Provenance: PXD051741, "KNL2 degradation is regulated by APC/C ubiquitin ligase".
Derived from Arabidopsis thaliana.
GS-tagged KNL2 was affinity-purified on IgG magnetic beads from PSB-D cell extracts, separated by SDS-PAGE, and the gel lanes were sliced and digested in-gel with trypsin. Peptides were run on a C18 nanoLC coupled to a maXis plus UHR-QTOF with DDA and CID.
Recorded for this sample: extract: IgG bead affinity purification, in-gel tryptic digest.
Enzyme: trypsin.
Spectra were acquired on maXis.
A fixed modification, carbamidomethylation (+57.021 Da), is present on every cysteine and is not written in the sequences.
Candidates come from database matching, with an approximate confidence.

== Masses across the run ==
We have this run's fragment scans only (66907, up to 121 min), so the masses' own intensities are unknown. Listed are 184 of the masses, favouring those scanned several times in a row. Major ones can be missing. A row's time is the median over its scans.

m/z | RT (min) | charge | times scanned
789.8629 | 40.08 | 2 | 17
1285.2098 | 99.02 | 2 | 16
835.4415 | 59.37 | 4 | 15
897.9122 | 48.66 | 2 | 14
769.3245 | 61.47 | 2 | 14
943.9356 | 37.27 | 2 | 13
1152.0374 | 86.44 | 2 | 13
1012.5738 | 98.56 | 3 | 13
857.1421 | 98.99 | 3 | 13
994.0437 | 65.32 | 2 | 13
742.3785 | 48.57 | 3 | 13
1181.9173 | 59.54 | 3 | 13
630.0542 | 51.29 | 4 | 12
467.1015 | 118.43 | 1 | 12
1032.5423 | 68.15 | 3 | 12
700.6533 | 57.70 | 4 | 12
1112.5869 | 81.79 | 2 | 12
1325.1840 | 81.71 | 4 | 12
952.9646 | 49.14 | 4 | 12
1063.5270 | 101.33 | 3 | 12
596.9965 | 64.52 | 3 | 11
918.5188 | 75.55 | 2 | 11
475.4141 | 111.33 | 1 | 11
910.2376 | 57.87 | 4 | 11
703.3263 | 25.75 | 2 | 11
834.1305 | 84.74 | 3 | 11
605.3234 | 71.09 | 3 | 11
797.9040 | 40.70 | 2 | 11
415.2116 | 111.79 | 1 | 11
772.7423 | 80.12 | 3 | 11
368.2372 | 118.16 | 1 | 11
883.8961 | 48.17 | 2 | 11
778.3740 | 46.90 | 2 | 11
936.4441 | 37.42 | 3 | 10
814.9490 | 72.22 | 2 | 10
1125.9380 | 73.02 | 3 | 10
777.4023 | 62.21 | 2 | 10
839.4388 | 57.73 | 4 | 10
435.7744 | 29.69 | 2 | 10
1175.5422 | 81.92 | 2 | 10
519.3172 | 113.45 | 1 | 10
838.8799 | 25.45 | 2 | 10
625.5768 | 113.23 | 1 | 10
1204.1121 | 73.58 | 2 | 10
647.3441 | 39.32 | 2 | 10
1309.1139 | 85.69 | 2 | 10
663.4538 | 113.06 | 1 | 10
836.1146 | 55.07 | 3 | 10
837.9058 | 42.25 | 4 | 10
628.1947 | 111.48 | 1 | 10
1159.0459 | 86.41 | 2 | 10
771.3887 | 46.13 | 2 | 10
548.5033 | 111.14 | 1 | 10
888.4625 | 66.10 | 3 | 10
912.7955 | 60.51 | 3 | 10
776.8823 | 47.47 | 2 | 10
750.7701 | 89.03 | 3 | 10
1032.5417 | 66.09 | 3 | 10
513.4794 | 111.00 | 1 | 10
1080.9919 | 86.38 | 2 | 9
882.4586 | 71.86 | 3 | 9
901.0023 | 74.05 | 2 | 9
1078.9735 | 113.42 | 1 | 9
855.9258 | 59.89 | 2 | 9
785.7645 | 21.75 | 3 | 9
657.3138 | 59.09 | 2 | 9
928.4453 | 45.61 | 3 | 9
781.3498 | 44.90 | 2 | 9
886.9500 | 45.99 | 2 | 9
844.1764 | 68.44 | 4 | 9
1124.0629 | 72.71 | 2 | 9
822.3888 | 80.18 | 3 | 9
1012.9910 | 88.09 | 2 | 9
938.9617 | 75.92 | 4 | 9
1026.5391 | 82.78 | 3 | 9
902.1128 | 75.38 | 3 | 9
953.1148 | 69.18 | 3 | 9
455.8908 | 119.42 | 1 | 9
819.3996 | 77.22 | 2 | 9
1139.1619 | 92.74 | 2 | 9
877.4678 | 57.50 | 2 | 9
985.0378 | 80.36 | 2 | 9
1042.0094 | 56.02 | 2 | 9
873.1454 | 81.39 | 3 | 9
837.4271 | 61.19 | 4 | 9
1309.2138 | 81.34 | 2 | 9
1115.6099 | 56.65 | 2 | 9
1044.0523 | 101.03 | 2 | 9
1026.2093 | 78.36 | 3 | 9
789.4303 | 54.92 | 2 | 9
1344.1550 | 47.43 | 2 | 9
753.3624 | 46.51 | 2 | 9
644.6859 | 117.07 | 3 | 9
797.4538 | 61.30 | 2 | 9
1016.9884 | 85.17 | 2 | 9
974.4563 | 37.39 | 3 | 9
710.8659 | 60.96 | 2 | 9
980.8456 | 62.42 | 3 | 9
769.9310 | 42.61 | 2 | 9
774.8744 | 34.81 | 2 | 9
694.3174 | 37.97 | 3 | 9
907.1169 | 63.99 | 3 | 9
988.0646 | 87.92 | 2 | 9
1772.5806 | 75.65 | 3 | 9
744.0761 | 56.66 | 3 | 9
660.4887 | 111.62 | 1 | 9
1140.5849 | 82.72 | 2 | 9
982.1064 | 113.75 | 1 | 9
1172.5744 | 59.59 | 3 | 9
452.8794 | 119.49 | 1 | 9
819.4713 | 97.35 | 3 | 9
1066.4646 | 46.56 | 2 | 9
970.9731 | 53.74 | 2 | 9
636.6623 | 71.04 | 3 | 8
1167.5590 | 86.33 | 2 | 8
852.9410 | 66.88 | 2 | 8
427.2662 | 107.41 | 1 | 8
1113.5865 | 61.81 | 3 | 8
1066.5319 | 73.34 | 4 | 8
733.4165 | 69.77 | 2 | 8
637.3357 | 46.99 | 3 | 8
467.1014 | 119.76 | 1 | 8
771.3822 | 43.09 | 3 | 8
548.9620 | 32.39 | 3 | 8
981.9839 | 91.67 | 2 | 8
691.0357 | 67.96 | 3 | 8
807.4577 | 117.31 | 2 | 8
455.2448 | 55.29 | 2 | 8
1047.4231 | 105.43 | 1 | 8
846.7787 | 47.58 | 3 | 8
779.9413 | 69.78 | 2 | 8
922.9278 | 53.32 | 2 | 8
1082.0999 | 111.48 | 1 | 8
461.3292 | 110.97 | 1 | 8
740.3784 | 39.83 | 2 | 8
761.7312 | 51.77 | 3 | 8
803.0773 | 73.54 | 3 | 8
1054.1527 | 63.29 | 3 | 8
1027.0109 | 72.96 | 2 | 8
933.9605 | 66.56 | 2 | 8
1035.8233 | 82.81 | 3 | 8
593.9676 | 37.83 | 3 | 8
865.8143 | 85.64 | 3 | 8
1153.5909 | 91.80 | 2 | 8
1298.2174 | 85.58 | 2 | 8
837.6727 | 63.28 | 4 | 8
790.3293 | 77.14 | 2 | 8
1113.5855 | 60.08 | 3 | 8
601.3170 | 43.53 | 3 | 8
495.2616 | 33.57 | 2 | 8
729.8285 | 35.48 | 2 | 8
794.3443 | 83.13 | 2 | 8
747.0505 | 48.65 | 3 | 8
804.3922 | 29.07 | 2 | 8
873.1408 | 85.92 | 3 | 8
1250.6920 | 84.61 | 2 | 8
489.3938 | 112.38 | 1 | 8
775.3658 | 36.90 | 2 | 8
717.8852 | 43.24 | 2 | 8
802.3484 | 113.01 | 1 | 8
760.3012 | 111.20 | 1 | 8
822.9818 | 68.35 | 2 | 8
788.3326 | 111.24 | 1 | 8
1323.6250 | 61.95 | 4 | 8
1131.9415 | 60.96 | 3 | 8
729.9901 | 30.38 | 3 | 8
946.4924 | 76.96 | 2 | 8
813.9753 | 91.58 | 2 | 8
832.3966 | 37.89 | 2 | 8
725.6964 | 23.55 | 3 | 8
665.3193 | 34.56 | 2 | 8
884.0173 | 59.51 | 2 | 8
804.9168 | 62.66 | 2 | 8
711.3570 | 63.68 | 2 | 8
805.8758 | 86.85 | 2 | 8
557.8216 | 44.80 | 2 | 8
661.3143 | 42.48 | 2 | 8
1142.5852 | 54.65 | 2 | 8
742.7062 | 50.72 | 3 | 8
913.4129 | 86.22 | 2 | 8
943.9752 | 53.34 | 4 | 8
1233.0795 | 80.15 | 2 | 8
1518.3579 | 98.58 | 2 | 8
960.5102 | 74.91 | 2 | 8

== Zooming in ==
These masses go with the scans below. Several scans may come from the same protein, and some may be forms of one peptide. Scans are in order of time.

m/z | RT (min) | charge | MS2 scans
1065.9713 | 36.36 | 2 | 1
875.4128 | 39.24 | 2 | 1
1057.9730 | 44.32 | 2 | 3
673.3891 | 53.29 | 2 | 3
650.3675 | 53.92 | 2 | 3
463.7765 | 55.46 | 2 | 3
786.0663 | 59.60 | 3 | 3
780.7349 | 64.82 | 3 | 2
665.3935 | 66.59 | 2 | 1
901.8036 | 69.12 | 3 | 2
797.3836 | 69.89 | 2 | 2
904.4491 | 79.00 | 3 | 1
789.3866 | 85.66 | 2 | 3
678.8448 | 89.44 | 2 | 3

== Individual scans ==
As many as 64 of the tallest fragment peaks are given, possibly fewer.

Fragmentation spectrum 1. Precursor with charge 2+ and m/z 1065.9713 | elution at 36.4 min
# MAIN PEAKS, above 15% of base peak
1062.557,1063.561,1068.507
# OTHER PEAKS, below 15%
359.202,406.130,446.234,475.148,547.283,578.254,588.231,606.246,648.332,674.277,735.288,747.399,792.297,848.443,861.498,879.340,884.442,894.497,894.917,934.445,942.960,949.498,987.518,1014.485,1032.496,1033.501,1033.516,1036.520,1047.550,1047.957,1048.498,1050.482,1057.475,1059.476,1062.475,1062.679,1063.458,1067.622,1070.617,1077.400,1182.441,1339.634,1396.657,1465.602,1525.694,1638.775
Assigned peaks: 359.202 [y3]; 446.234 [y4]; 547.283 [y5]; 648.332 [y6]; 747.399 [y7]; 848.443 [y8]; 949.498 [y9]; 1036.520 [y10]; 1339.634 [y13]; 1396.657 [y14]; 1525.694 [y15]; 1638.775 [y16]; 406.130 [b3]; 606.246 [b5]; 735.288 [b6]; 792.297 [b7]; 879.340 [b8]; 1182.441 [b11]; 475.148 [b4-H2O]; 588.231 [b5-H2O]; 1077.400 [b10-H2O]; 1465.602 [b14-H2O]; 1057.475 [p-NH3++]
Potential peptides:
#1 (+42.01)-M(+15.99)ESSIEGSSESTTVTTSPSR (99%)
Source protein: Aberrant root formation protein 4 (ALF4, Q84VX3)

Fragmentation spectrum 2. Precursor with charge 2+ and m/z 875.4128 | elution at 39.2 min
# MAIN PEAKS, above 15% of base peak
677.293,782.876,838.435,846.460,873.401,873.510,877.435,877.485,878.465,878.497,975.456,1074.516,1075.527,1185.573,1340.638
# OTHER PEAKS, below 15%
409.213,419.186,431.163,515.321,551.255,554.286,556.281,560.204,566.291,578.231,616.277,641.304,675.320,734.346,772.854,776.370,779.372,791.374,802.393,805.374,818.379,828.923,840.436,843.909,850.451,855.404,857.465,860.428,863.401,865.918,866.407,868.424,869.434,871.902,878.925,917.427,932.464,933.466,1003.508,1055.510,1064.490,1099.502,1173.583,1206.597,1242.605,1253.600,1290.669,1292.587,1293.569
Assigned peaks: none made
Potential peptides: unassigned

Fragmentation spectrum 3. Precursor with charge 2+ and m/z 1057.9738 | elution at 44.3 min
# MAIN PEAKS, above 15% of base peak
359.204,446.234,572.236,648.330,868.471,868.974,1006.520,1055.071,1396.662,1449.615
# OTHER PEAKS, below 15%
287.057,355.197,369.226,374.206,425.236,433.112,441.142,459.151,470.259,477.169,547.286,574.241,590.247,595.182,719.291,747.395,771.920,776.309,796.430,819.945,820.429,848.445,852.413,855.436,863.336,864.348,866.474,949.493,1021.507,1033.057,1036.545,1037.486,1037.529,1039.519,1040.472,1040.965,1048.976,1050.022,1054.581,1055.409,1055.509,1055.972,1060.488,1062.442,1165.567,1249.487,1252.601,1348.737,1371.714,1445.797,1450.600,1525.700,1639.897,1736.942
Relative to scan 1, this peptide measures about 15.99 Da lighter. Shared peaks include scan 1's y4, y5, y6, y7, y8, y9, y14 and y15. Moved by the same mass: that scan's b5 to 590.247, b6 to 719.291, b7 to 776.309, b8 to 863.336.
Assigned peaks: 359.204 [y3]; 446.234 [y4]; 547.286 [y5]; 648.330 [y6]; 747.395 [y7]; 848.445 [y8]; 949.493 [y9]; 1165.567 [y11]; 1252.601 [y12]; 1396.662 [y14]; 1525.700 [y15]; 477.169 [b4]; 590.247 [b5]; 719.291 [b6]; 776.309 [b7]; 863.336 [b8]; 459.151 [b4-H2O]; 572.236 [b5-H2O]; 1249.487 [b12-H2O]; 1449.615 [b14-H2O]; 1048.976 [p-H2O++]
Potential peptides:
#1 (+42.01)-MESSIEGSSESTTVTTSPSR (99%)
Source protein: Aberrant root formation protein 4 (ALF4, Q84VX3)

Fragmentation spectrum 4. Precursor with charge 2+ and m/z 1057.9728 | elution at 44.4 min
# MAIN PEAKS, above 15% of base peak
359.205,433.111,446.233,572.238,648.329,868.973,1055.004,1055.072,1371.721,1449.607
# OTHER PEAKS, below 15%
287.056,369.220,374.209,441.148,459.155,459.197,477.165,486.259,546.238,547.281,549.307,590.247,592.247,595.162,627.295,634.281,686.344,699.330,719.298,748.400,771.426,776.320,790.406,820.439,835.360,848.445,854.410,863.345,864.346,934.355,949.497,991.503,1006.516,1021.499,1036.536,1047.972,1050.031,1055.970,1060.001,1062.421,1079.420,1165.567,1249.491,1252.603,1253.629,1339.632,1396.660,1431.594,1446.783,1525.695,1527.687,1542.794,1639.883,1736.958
Same precursor as scan 3 and at about the same time. The peaks in common include that scan's y5, y6, y8, y9, y11, y12, y14 and y15.
Assigned peaks: 359.205 [y3]; 446.233 [y4]; 547.281 [y5]; 648.329 [y6]; 848.445 [y8]; 949.497 [y9]; 1036.536 [y10]; 1165.567 [y11]; 1252.603 [y12]; 1339.632 [y13]; 1396.660 [y14]; 1525.695 [y15]; 477.165 [b4]; 590.247 [b5]; 719.298 [b6]; 776.320 [b7]; 863.345 [b8]; 1079.420 [b10]; 854.410 [y17-H2O++]; 459.155 [b4-H2O]; 572.238 [b5-H2O]; 1249.491 [b12-H2O]; 1449.607 [b14-H2O]
Potential peptides:
#1 (+42.01)-MESSIEGSSESTTVTTSPSR (99%)
Source protein: Aberrant root formation protein 4 (ALF4, Q84VX3)

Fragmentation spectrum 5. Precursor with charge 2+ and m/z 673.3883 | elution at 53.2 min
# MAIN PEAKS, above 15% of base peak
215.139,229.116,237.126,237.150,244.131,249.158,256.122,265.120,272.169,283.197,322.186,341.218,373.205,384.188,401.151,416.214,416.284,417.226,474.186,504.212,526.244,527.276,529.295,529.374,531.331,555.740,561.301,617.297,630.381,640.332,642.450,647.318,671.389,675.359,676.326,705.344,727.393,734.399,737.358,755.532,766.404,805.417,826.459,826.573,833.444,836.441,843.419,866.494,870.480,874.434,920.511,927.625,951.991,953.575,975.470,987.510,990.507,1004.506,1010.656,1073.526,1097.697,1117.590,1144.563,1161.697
Assigned peaks: 416.284 [y4]; 529.374 [y5]; 642.450 [y6]; 755.532 [y7]; 826.573 [y8]; 927.625 [y9]; 1161.697 [y11]; 987.510 [b10]; 1010.656 [y10-CH4SO]; 401.151 [b4-H2O]; 866.494 [b9-CH4SO]; 244.131 [a3]
Potential peptides:
#1 SPSM(+15.99)TAILLGLVK (99%)
Source protein: Aberrant root formation protein 4 (ALF4, Q84VX3)

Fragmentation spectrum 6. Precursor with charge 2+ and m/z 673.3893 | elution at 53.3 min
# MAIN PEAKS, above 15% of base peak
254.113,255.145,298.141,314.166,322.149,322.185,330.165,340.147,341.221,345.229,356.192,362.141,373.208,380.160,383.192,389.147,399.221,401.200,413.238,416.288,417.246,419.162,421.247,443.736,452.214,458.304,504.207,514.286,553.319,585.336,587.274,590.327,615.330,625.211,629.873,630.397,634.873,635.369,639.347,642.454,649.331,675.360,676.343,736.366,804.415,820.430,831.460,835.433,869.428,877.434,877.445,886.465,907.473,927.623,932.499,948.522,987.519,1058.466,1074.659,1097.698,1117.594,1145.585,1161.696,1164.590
The same precursor as scan 5 and at about the same time. Recurring here: that scan's b10, y4, y6, y9 and y11.
Assigned peaks: 416.288 [y4]; 642.454 [y6]; 927.623 [y9]; 1074.659 [y10]; 1161.696 [y11]; 629.873 [y12++]; 419.162 [b4]; 987.519 [b10]; 1097.698 [y11-CH4SO]; 254.113 [b3-H2O]
Potential peptides:
#1 SPSM(+15.99)TAILLGLVK (99%)
Source protein: Aberrant root formation protein 4 (ALF4, Q84VX3)

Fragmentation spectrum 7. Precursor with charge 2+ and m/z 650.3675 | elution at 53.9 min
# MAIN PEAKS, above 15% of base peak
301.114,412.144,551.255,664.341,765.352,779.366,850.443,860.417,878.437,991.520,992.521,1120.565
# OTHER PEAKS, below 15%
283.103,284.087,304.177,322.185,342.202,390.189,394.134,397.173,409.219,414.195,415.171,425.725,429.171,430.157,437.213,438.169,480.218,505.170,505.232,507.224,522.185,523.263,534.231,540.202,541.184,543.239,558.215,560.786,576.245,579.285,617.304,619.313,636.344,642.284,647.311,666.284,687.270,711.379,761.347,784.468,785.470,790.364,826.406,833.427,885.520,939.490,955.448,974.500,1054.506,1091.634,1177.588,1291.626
Assigned peaks: 1091.634 [y9]; 322.185 [b3]; 711.379 [b6]; 939.490 [b8]; 304.177 [b3-H2O]
Potential peptides:
#1 HAIEFLLDITK (90%)
Source protein: Aberrant root formation protein 4 (ALF4, Q84VX3)

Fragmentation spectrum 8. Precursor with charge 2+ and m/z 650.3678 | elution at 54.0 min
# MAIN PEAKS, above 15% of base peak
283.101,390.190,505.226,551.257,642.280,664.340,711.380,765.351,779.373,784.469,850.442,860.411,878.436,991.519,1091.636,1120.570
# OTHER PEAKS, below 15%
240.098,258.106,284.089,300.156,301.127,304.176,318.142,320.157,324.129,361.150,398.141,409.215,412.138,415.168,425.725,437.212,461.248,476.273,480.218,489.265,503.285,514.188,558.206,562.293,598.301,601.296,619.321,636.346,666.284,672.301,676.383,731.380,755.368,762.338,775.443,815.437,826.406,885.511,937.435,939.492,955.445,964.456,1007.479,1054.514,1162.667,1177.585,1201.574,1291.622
Same precursor as scan 7 and at about the same time. Recurring here: that scan's b6, b8 and y9.
Assigned peaks: 476.273 [y4]; 1091.636 [y9]; 1162.667 [y10]; 598.301 [b5]; 711.380 [b6]; 939.492 [b8]; 304.176 [b3-H2O]; 461.248 [b8-H2O++]
Potential peptides:
#1 HAIEFLLDITK (90%)
Source protein: Aberrant root formation protein 4 (ALF4, Q84VX3)

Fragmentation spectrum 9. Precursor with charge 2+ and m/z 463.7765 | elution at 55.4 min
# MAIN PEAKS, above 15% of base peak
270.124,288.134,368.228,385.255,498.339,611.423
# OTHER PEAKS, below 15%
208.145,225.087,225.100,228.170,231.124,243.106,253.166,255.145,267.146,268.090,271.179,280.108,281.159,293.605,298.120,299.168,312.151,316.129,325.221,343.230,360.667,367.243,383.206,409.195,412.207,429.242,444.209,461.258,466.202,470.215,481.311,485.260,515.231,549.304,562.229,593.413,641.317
Assigned peaks: 385.255 [y3]; 498.339 [y4]; 611.423 [y5]; 316.129 [b2]; 271.179 [y2-NH3]; 367.243 [y3-H2O]; 368.228 [y3-NH3]; 481.311 [y4-NH3]; 298.120 [b2-H2O]; 288.134 [a2]
Potential peptides:
#1 EWLLPLR (90%)
Source protein: Aberrant root formation protein 4 (ALF4, Q84VX3)

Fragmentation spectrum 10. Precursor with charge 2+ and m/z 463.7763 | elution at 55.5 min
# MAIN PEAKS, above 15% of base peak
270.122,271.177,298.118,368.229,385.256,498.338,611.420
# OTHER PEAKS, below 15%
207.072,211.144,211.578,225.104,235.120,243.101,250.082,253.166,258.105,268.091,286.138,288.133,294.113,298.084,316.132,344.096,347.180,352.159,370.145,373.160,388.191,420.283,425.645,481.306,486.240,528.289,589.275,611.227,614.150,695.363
Same precursor as scan 9 and at about the same time. The peaks in common include that scan's b2, y3, y4 and y5.
Assigned peaks: 385.256 [y3]; 498.338 [y4]; 611.420 [y5]; 316.132 [b2]; 271.177 [y2-NH3]; 368.229 [y3-NH3]; 481.306 [y4-NH3]; 298.118 [b2-H2O]; 288.133 [a2]; 211.144 [int. LP]
Potential peptides:
#1 EWLLPLR (90%)
Source protein: Aberrant root formation protein 4 (ALF4, Q84VX3)

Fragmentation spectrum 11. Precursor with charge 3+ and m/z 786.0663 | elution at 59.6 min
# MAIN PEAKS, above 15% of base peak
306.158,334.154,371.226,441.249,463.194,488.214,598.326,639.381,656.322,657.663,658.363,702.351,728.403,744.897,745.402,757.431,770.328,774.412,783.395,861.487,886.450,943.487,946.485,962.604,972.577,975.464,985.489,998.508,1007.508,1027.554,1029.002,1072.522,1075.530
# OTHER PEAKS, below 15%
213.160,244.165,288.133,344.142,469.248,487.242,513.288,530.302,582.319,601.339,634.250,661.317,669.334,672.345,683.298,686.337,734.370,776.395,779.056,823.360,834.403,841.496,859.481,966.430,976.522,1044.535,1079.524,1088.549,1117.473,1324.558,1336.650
Assigned peaks: 244.165 [y2]; 728.403 [y6]; 841.496 [y7]; 1027.554 [y9]; 985.489 [y17++]; 1029.002 [y18++]; 686.337 [y18+++]; 1072.522 [y19++]; 213.160 [b2]; 1117.473 [b10]
Potential peptides:
#1 VLSSPQM(+15.99)DQDVIDALSFHLPK (90%)
Source protein: Aberrant root formation protein 4 (ALF4, Q84VX3)

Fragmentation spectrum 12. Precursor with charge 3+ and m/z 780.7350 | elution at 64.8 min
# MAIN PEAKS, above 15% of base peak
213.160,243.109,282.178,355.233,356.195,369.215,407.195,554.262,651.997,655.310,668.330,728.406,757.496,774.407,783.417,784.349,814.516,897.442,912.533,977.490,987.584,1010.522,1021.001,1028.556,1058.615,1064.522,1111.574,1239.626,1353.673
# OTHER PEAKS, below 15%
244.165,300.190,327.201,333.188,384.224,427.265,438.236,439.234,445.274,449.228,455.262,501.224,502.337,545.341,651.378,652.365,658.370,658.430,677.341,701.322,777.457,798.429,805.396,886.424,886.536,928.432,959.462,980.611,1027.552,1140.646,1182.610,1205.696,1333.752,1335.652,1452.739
Against scan 11, the neutral mass is about 15.99 Da lighter. Shared peaks include that scan's b2, y2, y6 and y9. Shifted by that mass, divided by the ion's charge: scan 11's y17++ to 977.490, y18++ to 1021.001, y19++ to 1064.522.
Assigned peaks: 244.165 [y2]; 728.406 [y6]; 912.533 [y8]; 1027.552 [y9]; 1140.646 [y10]; 977.490 [y17++]; 1021.001 [y18++]; 1064.522 [y19++]; 213.160 [b2]; 300.190 [b3]; 356.195 [y6-NH3++]; 1010.522 [y9-NH3]; 282.178 [b3-H2O]; 369.215 [b4-H2O]
Potential peptides:
#1 VLSSPQMDQDVIDALSFHLPK (90%)
Source protein: Aberrant root formation protein 4 (ALF4, Q84VX3)
Likely interfering peptide: IIQFATEAAITILR, 2+, precursor 780.46. Ions: 355.233 [b3]; 502.337 [y4]; 757.496 [y7]; 886.536 [y8]; 987.584 [y9]; 1058.615 [y10]; 1333.752 [y12]

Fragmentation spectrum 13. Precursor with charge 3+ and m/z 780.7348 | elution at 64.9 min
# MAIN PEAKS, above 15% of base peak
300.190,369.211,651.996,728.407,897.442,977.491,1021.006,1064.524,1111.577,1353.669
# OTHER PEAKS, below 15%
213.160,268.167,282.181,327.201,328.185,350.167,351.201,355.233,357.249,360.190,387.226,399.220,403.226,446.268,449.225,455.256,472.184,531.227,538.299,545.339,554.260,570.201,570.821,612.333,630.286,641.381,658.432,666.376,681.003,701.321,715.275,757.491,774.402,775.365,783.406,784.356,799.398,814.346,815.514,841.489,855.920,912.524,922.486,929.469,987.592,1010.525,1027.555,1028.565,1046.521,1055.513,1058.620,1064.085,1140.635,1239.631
Same precursor as scan 12 and at about the same time. Recurring here: that scan's b3, y6, y8, y9, y10, y17++, y18++ and y19++.
Assigned peaks: 357.249 [y3]; 641.381 [y5]; 728.407 [y6]; 841.489 [y7]; 912.524 [y8]; 1027.555 [y9]; 1140.635 [y10]; 570.821 [y10++]; 977.491 [y17++]; 1021.006 [y18++]; 681.003 [y18+++]; 1064.524 [y19++]; 213.160 [b2]; 300.190 [b3]; 387.226 [b4]; 612.333 [b6]; 1010.525 [y9-NH3]; 855.920 [y15-H2O++]; 1055.513 [y19-H2O++]; 282.181 [b3-H2O]; 369.211 [b4-H2O]; 328.185 [int. DVI]; 399.220 [int. VIDA]; 472.184 [int. PQMD]; 715.275 [int. PQMDQD]
Potential peptides:
#1 VLSSPQMDQDVIDALSFHLPK (99%)
Source protein: Aberrant root formation protein 4 (ALF4, Q84VX3)

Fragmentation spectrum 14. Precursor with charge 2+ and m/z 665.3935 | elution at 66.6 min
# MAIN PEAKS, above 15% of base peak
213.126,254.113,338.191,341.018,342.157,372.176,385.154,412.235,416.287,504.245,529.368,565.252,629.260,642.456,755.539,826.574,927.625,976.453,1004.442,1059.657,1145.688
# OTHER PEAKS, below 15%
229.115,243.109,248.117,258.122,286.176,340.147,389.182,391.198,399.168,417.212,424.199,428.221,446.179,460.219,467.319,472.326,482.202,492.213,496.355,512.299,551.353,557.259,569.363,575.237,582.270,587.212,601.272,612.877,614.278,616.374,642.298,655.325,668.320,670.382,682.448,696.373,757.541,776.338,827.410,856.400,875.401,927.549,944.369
Compared with scan 5, this peptide measures about 15.99 Da lighter. Shared peaks include scan 5's y4, y5, y6, y7, y8 and y9. Shifted by that mass: that scan's y11 to 1145.688.
Assigned peaks: 416.287 [y4]; 529.368 [y5]; 642.456 [y6]; 755.539 [y7]; 826.574 [y8]; 927.625 [y9]; 1145.688 [y11]; 612.877 [y12-H2O++]; 254.113 [b3-H2O]; 385.154 [b4-H2O]; 286.176 [int. TAI]
Potential peptides:
#1 SPSMTAILLGLVK (99%)
Source protein: Aberrant root formation protein 4 (ALF4, Q84VX3)

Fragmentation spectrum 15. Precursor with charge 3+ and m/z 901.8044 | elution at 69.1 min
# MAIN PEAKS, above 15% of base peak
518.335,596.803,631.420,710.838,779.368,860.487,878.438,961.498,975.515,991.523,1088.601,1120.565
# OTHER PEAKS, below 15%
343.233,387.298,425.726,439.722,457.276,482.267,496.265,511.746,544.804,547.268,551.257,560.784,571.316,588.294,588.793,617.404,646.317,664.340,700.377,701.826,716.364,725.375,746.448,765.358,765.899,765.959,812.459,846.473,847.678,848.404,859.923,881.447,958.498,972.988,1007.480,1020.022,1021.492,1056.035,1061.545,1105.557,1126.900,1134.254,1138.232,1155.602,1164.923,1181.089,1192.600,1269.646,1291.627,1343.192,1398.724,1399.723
Assigned peaks: 343.233 [y3]; 457.276 [y4]; 571.316 [y5]; 812.459 [y7]; 1155.602 [y10]; 1398.724 [y13]; 511.746 [b10++]; 547.268 [b11++]; 1192.600 [b12]; 596.803 [b12++]; 725.375 [b15++]; 1181.089 [b23++]; 588.294 [b12-NH3++]; 716.364 [b15-H2O++]; 765.899 [b16-H2O++]; 588.793 [b12-NH3++ isotope]
Potential peptides:
#1 ISHEVAEAANAVLGSVVDELQNNPVK (90%)
Source protein: Aberrant root formation protein 4 (ALF4, Q84VX3)

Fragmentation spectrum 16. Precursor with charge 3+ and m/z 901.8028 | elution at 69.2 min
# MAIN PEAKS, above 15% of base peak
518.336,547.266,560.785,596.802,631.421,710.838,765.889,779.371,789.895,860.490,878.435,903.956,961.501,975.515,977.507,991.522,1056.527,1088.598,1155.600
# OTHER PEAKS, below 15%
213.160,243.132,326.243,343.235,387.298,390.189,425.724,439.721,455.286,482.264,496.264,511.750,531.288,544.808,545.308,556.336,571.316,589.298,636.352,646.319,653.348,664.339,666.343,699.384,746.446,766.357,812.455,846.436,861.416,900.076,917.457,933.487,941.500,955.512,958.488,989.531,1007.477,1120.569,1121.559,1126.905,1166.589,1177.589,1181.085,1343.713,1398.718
The same precursor as scan 15 and at about the same time. Shared peaks include scan 15's b11++, b12++, b23++, y3, y5, y7, y10 and y13.
Assigned peaks: 343.235 [y3]; 571.316 [y5]; 699.384 [y6]; 812.455 [y7]; 941.500 [y8]; 1056.527 [y9]; 1155.600 [y10]; 1398.718 [y13]; 511.750 [b10++]; 547.266 [b11++]; 596.802 [b12++]; 653.348 [b13++]; 1181.085 [b23++]; 765.889 [b16-H2O++]
Potential peptides:
#1 ISHEVAEAANAVLGSVVDELQNNPVK (90%)
Source protein: Aberrant root formation protein 4 (ALF4, Q84VX3)
Likely interfering peptide: LVLETLSSVLHCETDPLVLAKPEEVDSVGADLR, 4+, precursor 901.97. Ions: 213.160 [b2]; 326.243 [b3]; 455.286 [b4]; 531.288 [y5]; 556.336 [b5]

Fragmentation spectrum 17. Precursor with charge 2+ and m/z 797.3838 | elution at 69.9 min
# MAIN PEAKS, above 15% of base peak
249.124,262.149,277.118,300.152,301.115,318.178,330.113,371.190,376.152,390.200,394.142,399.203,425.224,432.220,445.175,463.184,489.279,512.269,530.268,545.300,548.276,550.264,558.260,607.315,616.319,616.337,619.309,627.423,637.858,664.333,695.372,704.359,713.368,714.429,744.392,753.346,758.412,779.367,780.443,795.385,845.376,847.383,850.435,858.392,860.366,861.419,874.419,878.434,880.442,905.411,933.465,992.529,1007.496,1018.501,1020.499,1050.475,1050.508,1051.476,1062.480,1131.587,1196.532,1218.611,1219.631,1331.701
Assigned peaks: 432.220 [y4]; 545.300 [y5]; 616.337 [y6]; 905.411 [y8]; 1018.501 [y9]; 1131.587 [y10]; 1218.611 [y11]; 1331.701 [y12]; 376.152 [b3]; 463.184 [b4]; 445.175 [b4-H2O]; 512.269 [b5-CH4SO]; 558.260 [b5-H2O]; 300.152 [int. ALD]; 371.190 [int. ALDA]
Potential peptides:
#1 DM(+15.99)LSILCEALDAAR (99%)
Source protein: Aberrant root formation protein 4 (ALF4, Q84VX3)

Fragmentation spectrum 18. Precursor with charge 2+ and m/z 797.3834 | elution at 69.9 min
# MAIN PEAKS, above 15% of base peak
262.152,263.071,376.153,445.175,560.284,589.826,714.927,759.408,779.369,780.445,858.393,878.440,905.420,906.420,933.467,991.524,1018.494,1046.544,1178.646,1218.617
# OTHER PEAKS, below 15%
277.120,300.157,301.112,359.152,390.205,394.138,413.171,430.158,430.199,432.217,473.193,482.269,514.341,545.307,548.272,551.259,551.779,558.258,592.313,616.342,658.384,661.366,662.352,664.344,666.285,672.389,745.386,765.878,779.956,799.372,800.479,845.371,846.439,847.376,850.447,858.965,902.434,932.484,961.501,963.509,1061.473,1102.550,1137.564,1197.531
The same precursor as scan 17 and at about the same time. Shared peaks include scan 17's b3, y4, y5, y6, y8, y9 and y11.
Assigned peaks: 432.217 [y4]; 545.307 [y5]; 616.342 [y6]; 745.386 [y7]; 905.420 [y8]; 1018.494 [y9]; 1218.617 [y11]; 263.071 [b2]; 376.153 [b3]; 445.175 [b4-H2O]; 558.258 [b5-H2O]
Potential peptides:
#1 DM(+15.99)LSILCEALDAAR (99%)
Source protein: Aberrant root formation protein 4 (ALF4, Q84VX3)

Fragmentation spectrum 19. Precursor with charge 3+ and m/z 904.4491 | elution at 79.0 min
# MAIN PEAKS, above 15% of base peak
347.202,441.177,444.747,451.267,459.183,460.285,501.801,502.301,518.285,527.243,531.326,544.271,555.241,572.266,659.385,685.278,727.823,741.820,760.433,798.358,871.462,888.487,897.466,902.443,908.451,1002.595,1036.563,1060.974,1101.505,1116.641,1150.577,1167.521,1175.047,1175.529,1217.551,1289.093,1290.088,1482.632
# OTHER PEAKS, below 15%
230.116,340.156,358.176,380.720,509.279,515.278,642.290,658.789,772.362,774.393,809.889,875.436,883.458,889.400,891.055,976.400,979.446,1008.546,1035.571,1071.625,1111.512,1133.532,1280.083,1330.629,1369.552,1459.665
Assigned peaks: 451.267 [y3]; 1002.595 [y8]; 501.801 [y8++]; 1116.641 [y9]; 1008.546 [y18++]; 1369.552 [b13]; 685.278 [b13++]; 1482.632 [b14]; 741.820 [b14++]; 798.358 [b15++]; 502.301 [y8++ isotope]
Potential peptides:
#1 EDHGQESSLDDVGLLNPIELVLYR (70%)
#2 other (30%)
Source protein: Aberrant root formation protein 4 (ALF4, Q84VX3), if the peptide is right

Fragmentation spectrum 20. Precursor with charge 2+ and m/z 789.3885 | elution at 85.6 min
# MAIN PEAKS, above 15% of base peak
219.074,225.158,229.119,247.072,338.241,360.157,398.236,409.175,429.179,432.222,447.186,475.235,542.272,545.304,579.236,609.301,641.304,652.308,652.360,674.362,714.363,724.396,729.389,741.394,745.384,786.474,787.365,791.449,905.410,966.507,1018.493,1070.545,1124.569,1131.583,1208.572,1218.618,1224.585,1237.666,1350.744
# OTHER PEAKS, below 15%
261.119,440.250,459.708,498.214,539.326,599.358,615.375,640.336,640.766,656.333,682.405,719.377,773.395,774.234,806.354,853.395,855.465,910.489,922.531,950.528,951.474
Compared with scan 18, this peptide measures about 15.99 Da lighter. The peaks in common include scan 18's y4, y5, y7, y8, y9 and y11. Moved by the same mass: that scan's b3 to 360.157.
Assigned peaks: 432.222 [y4]; 545.304 [y5]; 745.384 [y7]; 905.410 [y8]; 1018.493 [y9]; 1131.583 [y10]; 1218.618 [y11]; 247.072 [b2]; 360.157 [b3]; 447.186 [b4]; 429.179 [b4-H2O]; 542.272 [b5-H2O]
Potential peptides:
#1 DMLSILCEALDAAR (99%)
Source protein: Aberrant root formation protein 4 (ALF4, Q84VX3)

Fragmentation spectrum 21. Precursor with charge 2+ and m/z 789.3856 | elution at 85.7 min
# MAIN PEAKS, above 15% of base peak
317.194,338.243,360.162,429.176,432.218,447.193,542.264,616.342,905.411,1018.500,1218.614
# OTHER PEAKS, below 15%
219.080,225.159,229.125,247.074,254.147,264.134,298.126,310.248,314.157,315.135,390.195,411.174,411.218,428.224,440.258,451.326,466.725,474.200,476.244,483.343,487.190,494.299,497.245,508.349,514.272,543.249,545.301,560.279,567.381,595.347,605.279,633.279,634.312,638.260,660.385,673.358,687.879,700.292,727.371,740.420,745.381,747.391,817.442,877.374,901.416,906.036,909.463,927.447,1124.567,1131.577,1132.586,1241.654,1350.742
Same precursor as scan 20 and at about the same time. The peaks in common include that scan's b4, y4, y5, y7, y8, y9, y10 and y11.
Assigned peaks: 317.194 [y3]; 432.218 [y4]; 545.301 [y5]; 616.342 [y6]; 745.381 [y7]; 905.411 [y8]; 1018.500 [y9]; 1131.577 [y10]; 1218.614 [y11]; 247.074 [b2]; 360.162 [b3]; 447.193 [b4]; 560.279 [b5]; 673.358 [b6]; 229.125 [y2-NH3]; 727.371 [y7-H2O]; 429.176 [b4-H2O]; 542.264 [b5-H2O]; 219.080 [a2]; 474.200 [int. LCEA]
Potential peptides:
#1 DMLSILCEALDAAR (99%)
Source protein: Aberrant root formation protein 4 (ALF4, Q84VX3)

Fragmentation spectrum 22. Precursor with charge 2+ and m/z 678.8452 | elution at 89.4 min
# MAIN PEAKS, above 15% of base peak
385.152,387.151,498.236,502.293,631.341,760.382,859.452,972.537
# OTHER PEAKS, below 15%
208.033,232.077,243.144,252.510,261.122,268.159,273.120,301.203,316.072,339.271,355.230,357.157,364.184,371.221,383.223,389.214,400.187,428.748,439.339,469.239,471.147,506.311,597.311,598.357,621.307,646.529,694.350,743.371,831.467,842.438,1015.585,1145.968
Assigned peaks: 389.214 [y3]; 502.293 [y4]; 631.341 [y5]; 760.382 [y6]; 859.452 [y7]; 972.537 [y8]; 385.152 [b3]; 498.236 [b4]; 597.311 [b5]; 273.120 [y2-NH3]; 357.157 [a3]
Potential peptides:
#1 CLQ(-17.03)LVEEIVDR (75%)
#2 other (25%)
Source protein: Aberrant root formation protein 4 (ALF4, Q84VX3), if the peptide is right

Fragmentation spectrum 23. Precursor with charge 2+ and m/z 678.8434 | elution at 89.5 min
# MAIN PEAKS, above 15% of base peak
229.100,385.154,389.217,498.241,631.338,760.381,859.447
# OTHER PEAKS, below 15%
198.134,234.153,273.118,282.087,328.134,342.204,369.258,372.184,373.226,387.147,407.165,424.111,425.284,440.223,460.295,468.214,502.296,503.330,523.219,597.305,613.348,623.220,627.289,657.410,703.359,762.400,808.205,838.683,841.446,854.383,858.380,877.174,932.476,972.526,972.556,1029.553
Assigned peaks: 389.217 [y3]; 502.296 [y4]; 631.338 [y5]; 760.381 [y6]; 859.447 [y7]; 972.526 [y8]; 385.154 [b3]; 498.241 [b4]; 597.305 [b5]; 273.118 [y2-NH3]; 372.184 [y3-NH3]; 841.446 [y7-H2O]; 342.204 [int. LVE]
Potential peptides:
#1 CLQ(-17.03)LVEEIVDR (75%)
#2 other (25%)
Source protein: Aberrant root formation protein 4 (ALF4, Q84VX3), if the peptide is right

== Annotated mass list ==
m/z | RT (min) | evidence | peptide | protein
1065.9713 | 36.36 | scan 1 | (+42.01)-M(+15.99)ESSIEGSSESTTVTTSPSR | ALF4
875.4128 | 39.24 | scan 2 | unknown | -
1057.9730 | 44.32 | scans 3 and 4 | (+42.01)-MESSIEGSSESTTVTTSPSR | ALF4
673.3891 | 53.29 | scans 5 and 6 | SPSM(+15.99)TAILLGLVK | ALF4
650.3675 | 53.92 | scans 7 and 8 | HAIEFLLDITK | ALF4
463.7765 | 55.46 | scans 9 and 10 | EWLLPLR | ALF4
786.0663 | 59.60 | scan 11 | VLSSPQM(+15.99)DQDVIDALSFHLPK | ALF4
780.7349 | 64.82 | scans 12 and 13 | VLSSPQMDQDVIDALSFHLPK | ALF4
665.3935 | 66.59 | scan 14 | SPSMTAILLGLVK | ALF4
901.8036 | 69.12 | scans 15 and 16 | ISHEVAEAANAVLGSVVDELQNNPVK | ALF4
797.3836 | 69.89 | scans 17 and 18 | DM(+15.99)LSILCEALDAAR | ALF4
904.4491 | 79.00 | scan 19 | EDHGQESSLDDVGLLNPIELVLYR (uncertain) | ALF4, if the peptide is right
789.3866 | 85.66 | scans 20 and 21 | DMLSILCEALDAAR | ALF4
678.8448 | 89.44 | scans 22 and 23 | CLQ(-17.03)LVEEIVDR (uncertain) | ALF4, if the peptide is right

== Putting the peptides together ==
- Scans 1, 3, 4, 5, 6, 7, 8, 9, 10, 11, 12, 13, 14, 15, 16, 17, 18, 20 and 21: 7 peptides of Aberrant root formation protein 4 (ALF4, Q84VX3). These scans cover residues 25-44, 107-127, 158-171, 340-365, 389-399, 472-484 and 572-578 of its 626 residues. Scans 19, 22 and 23 may belong here too.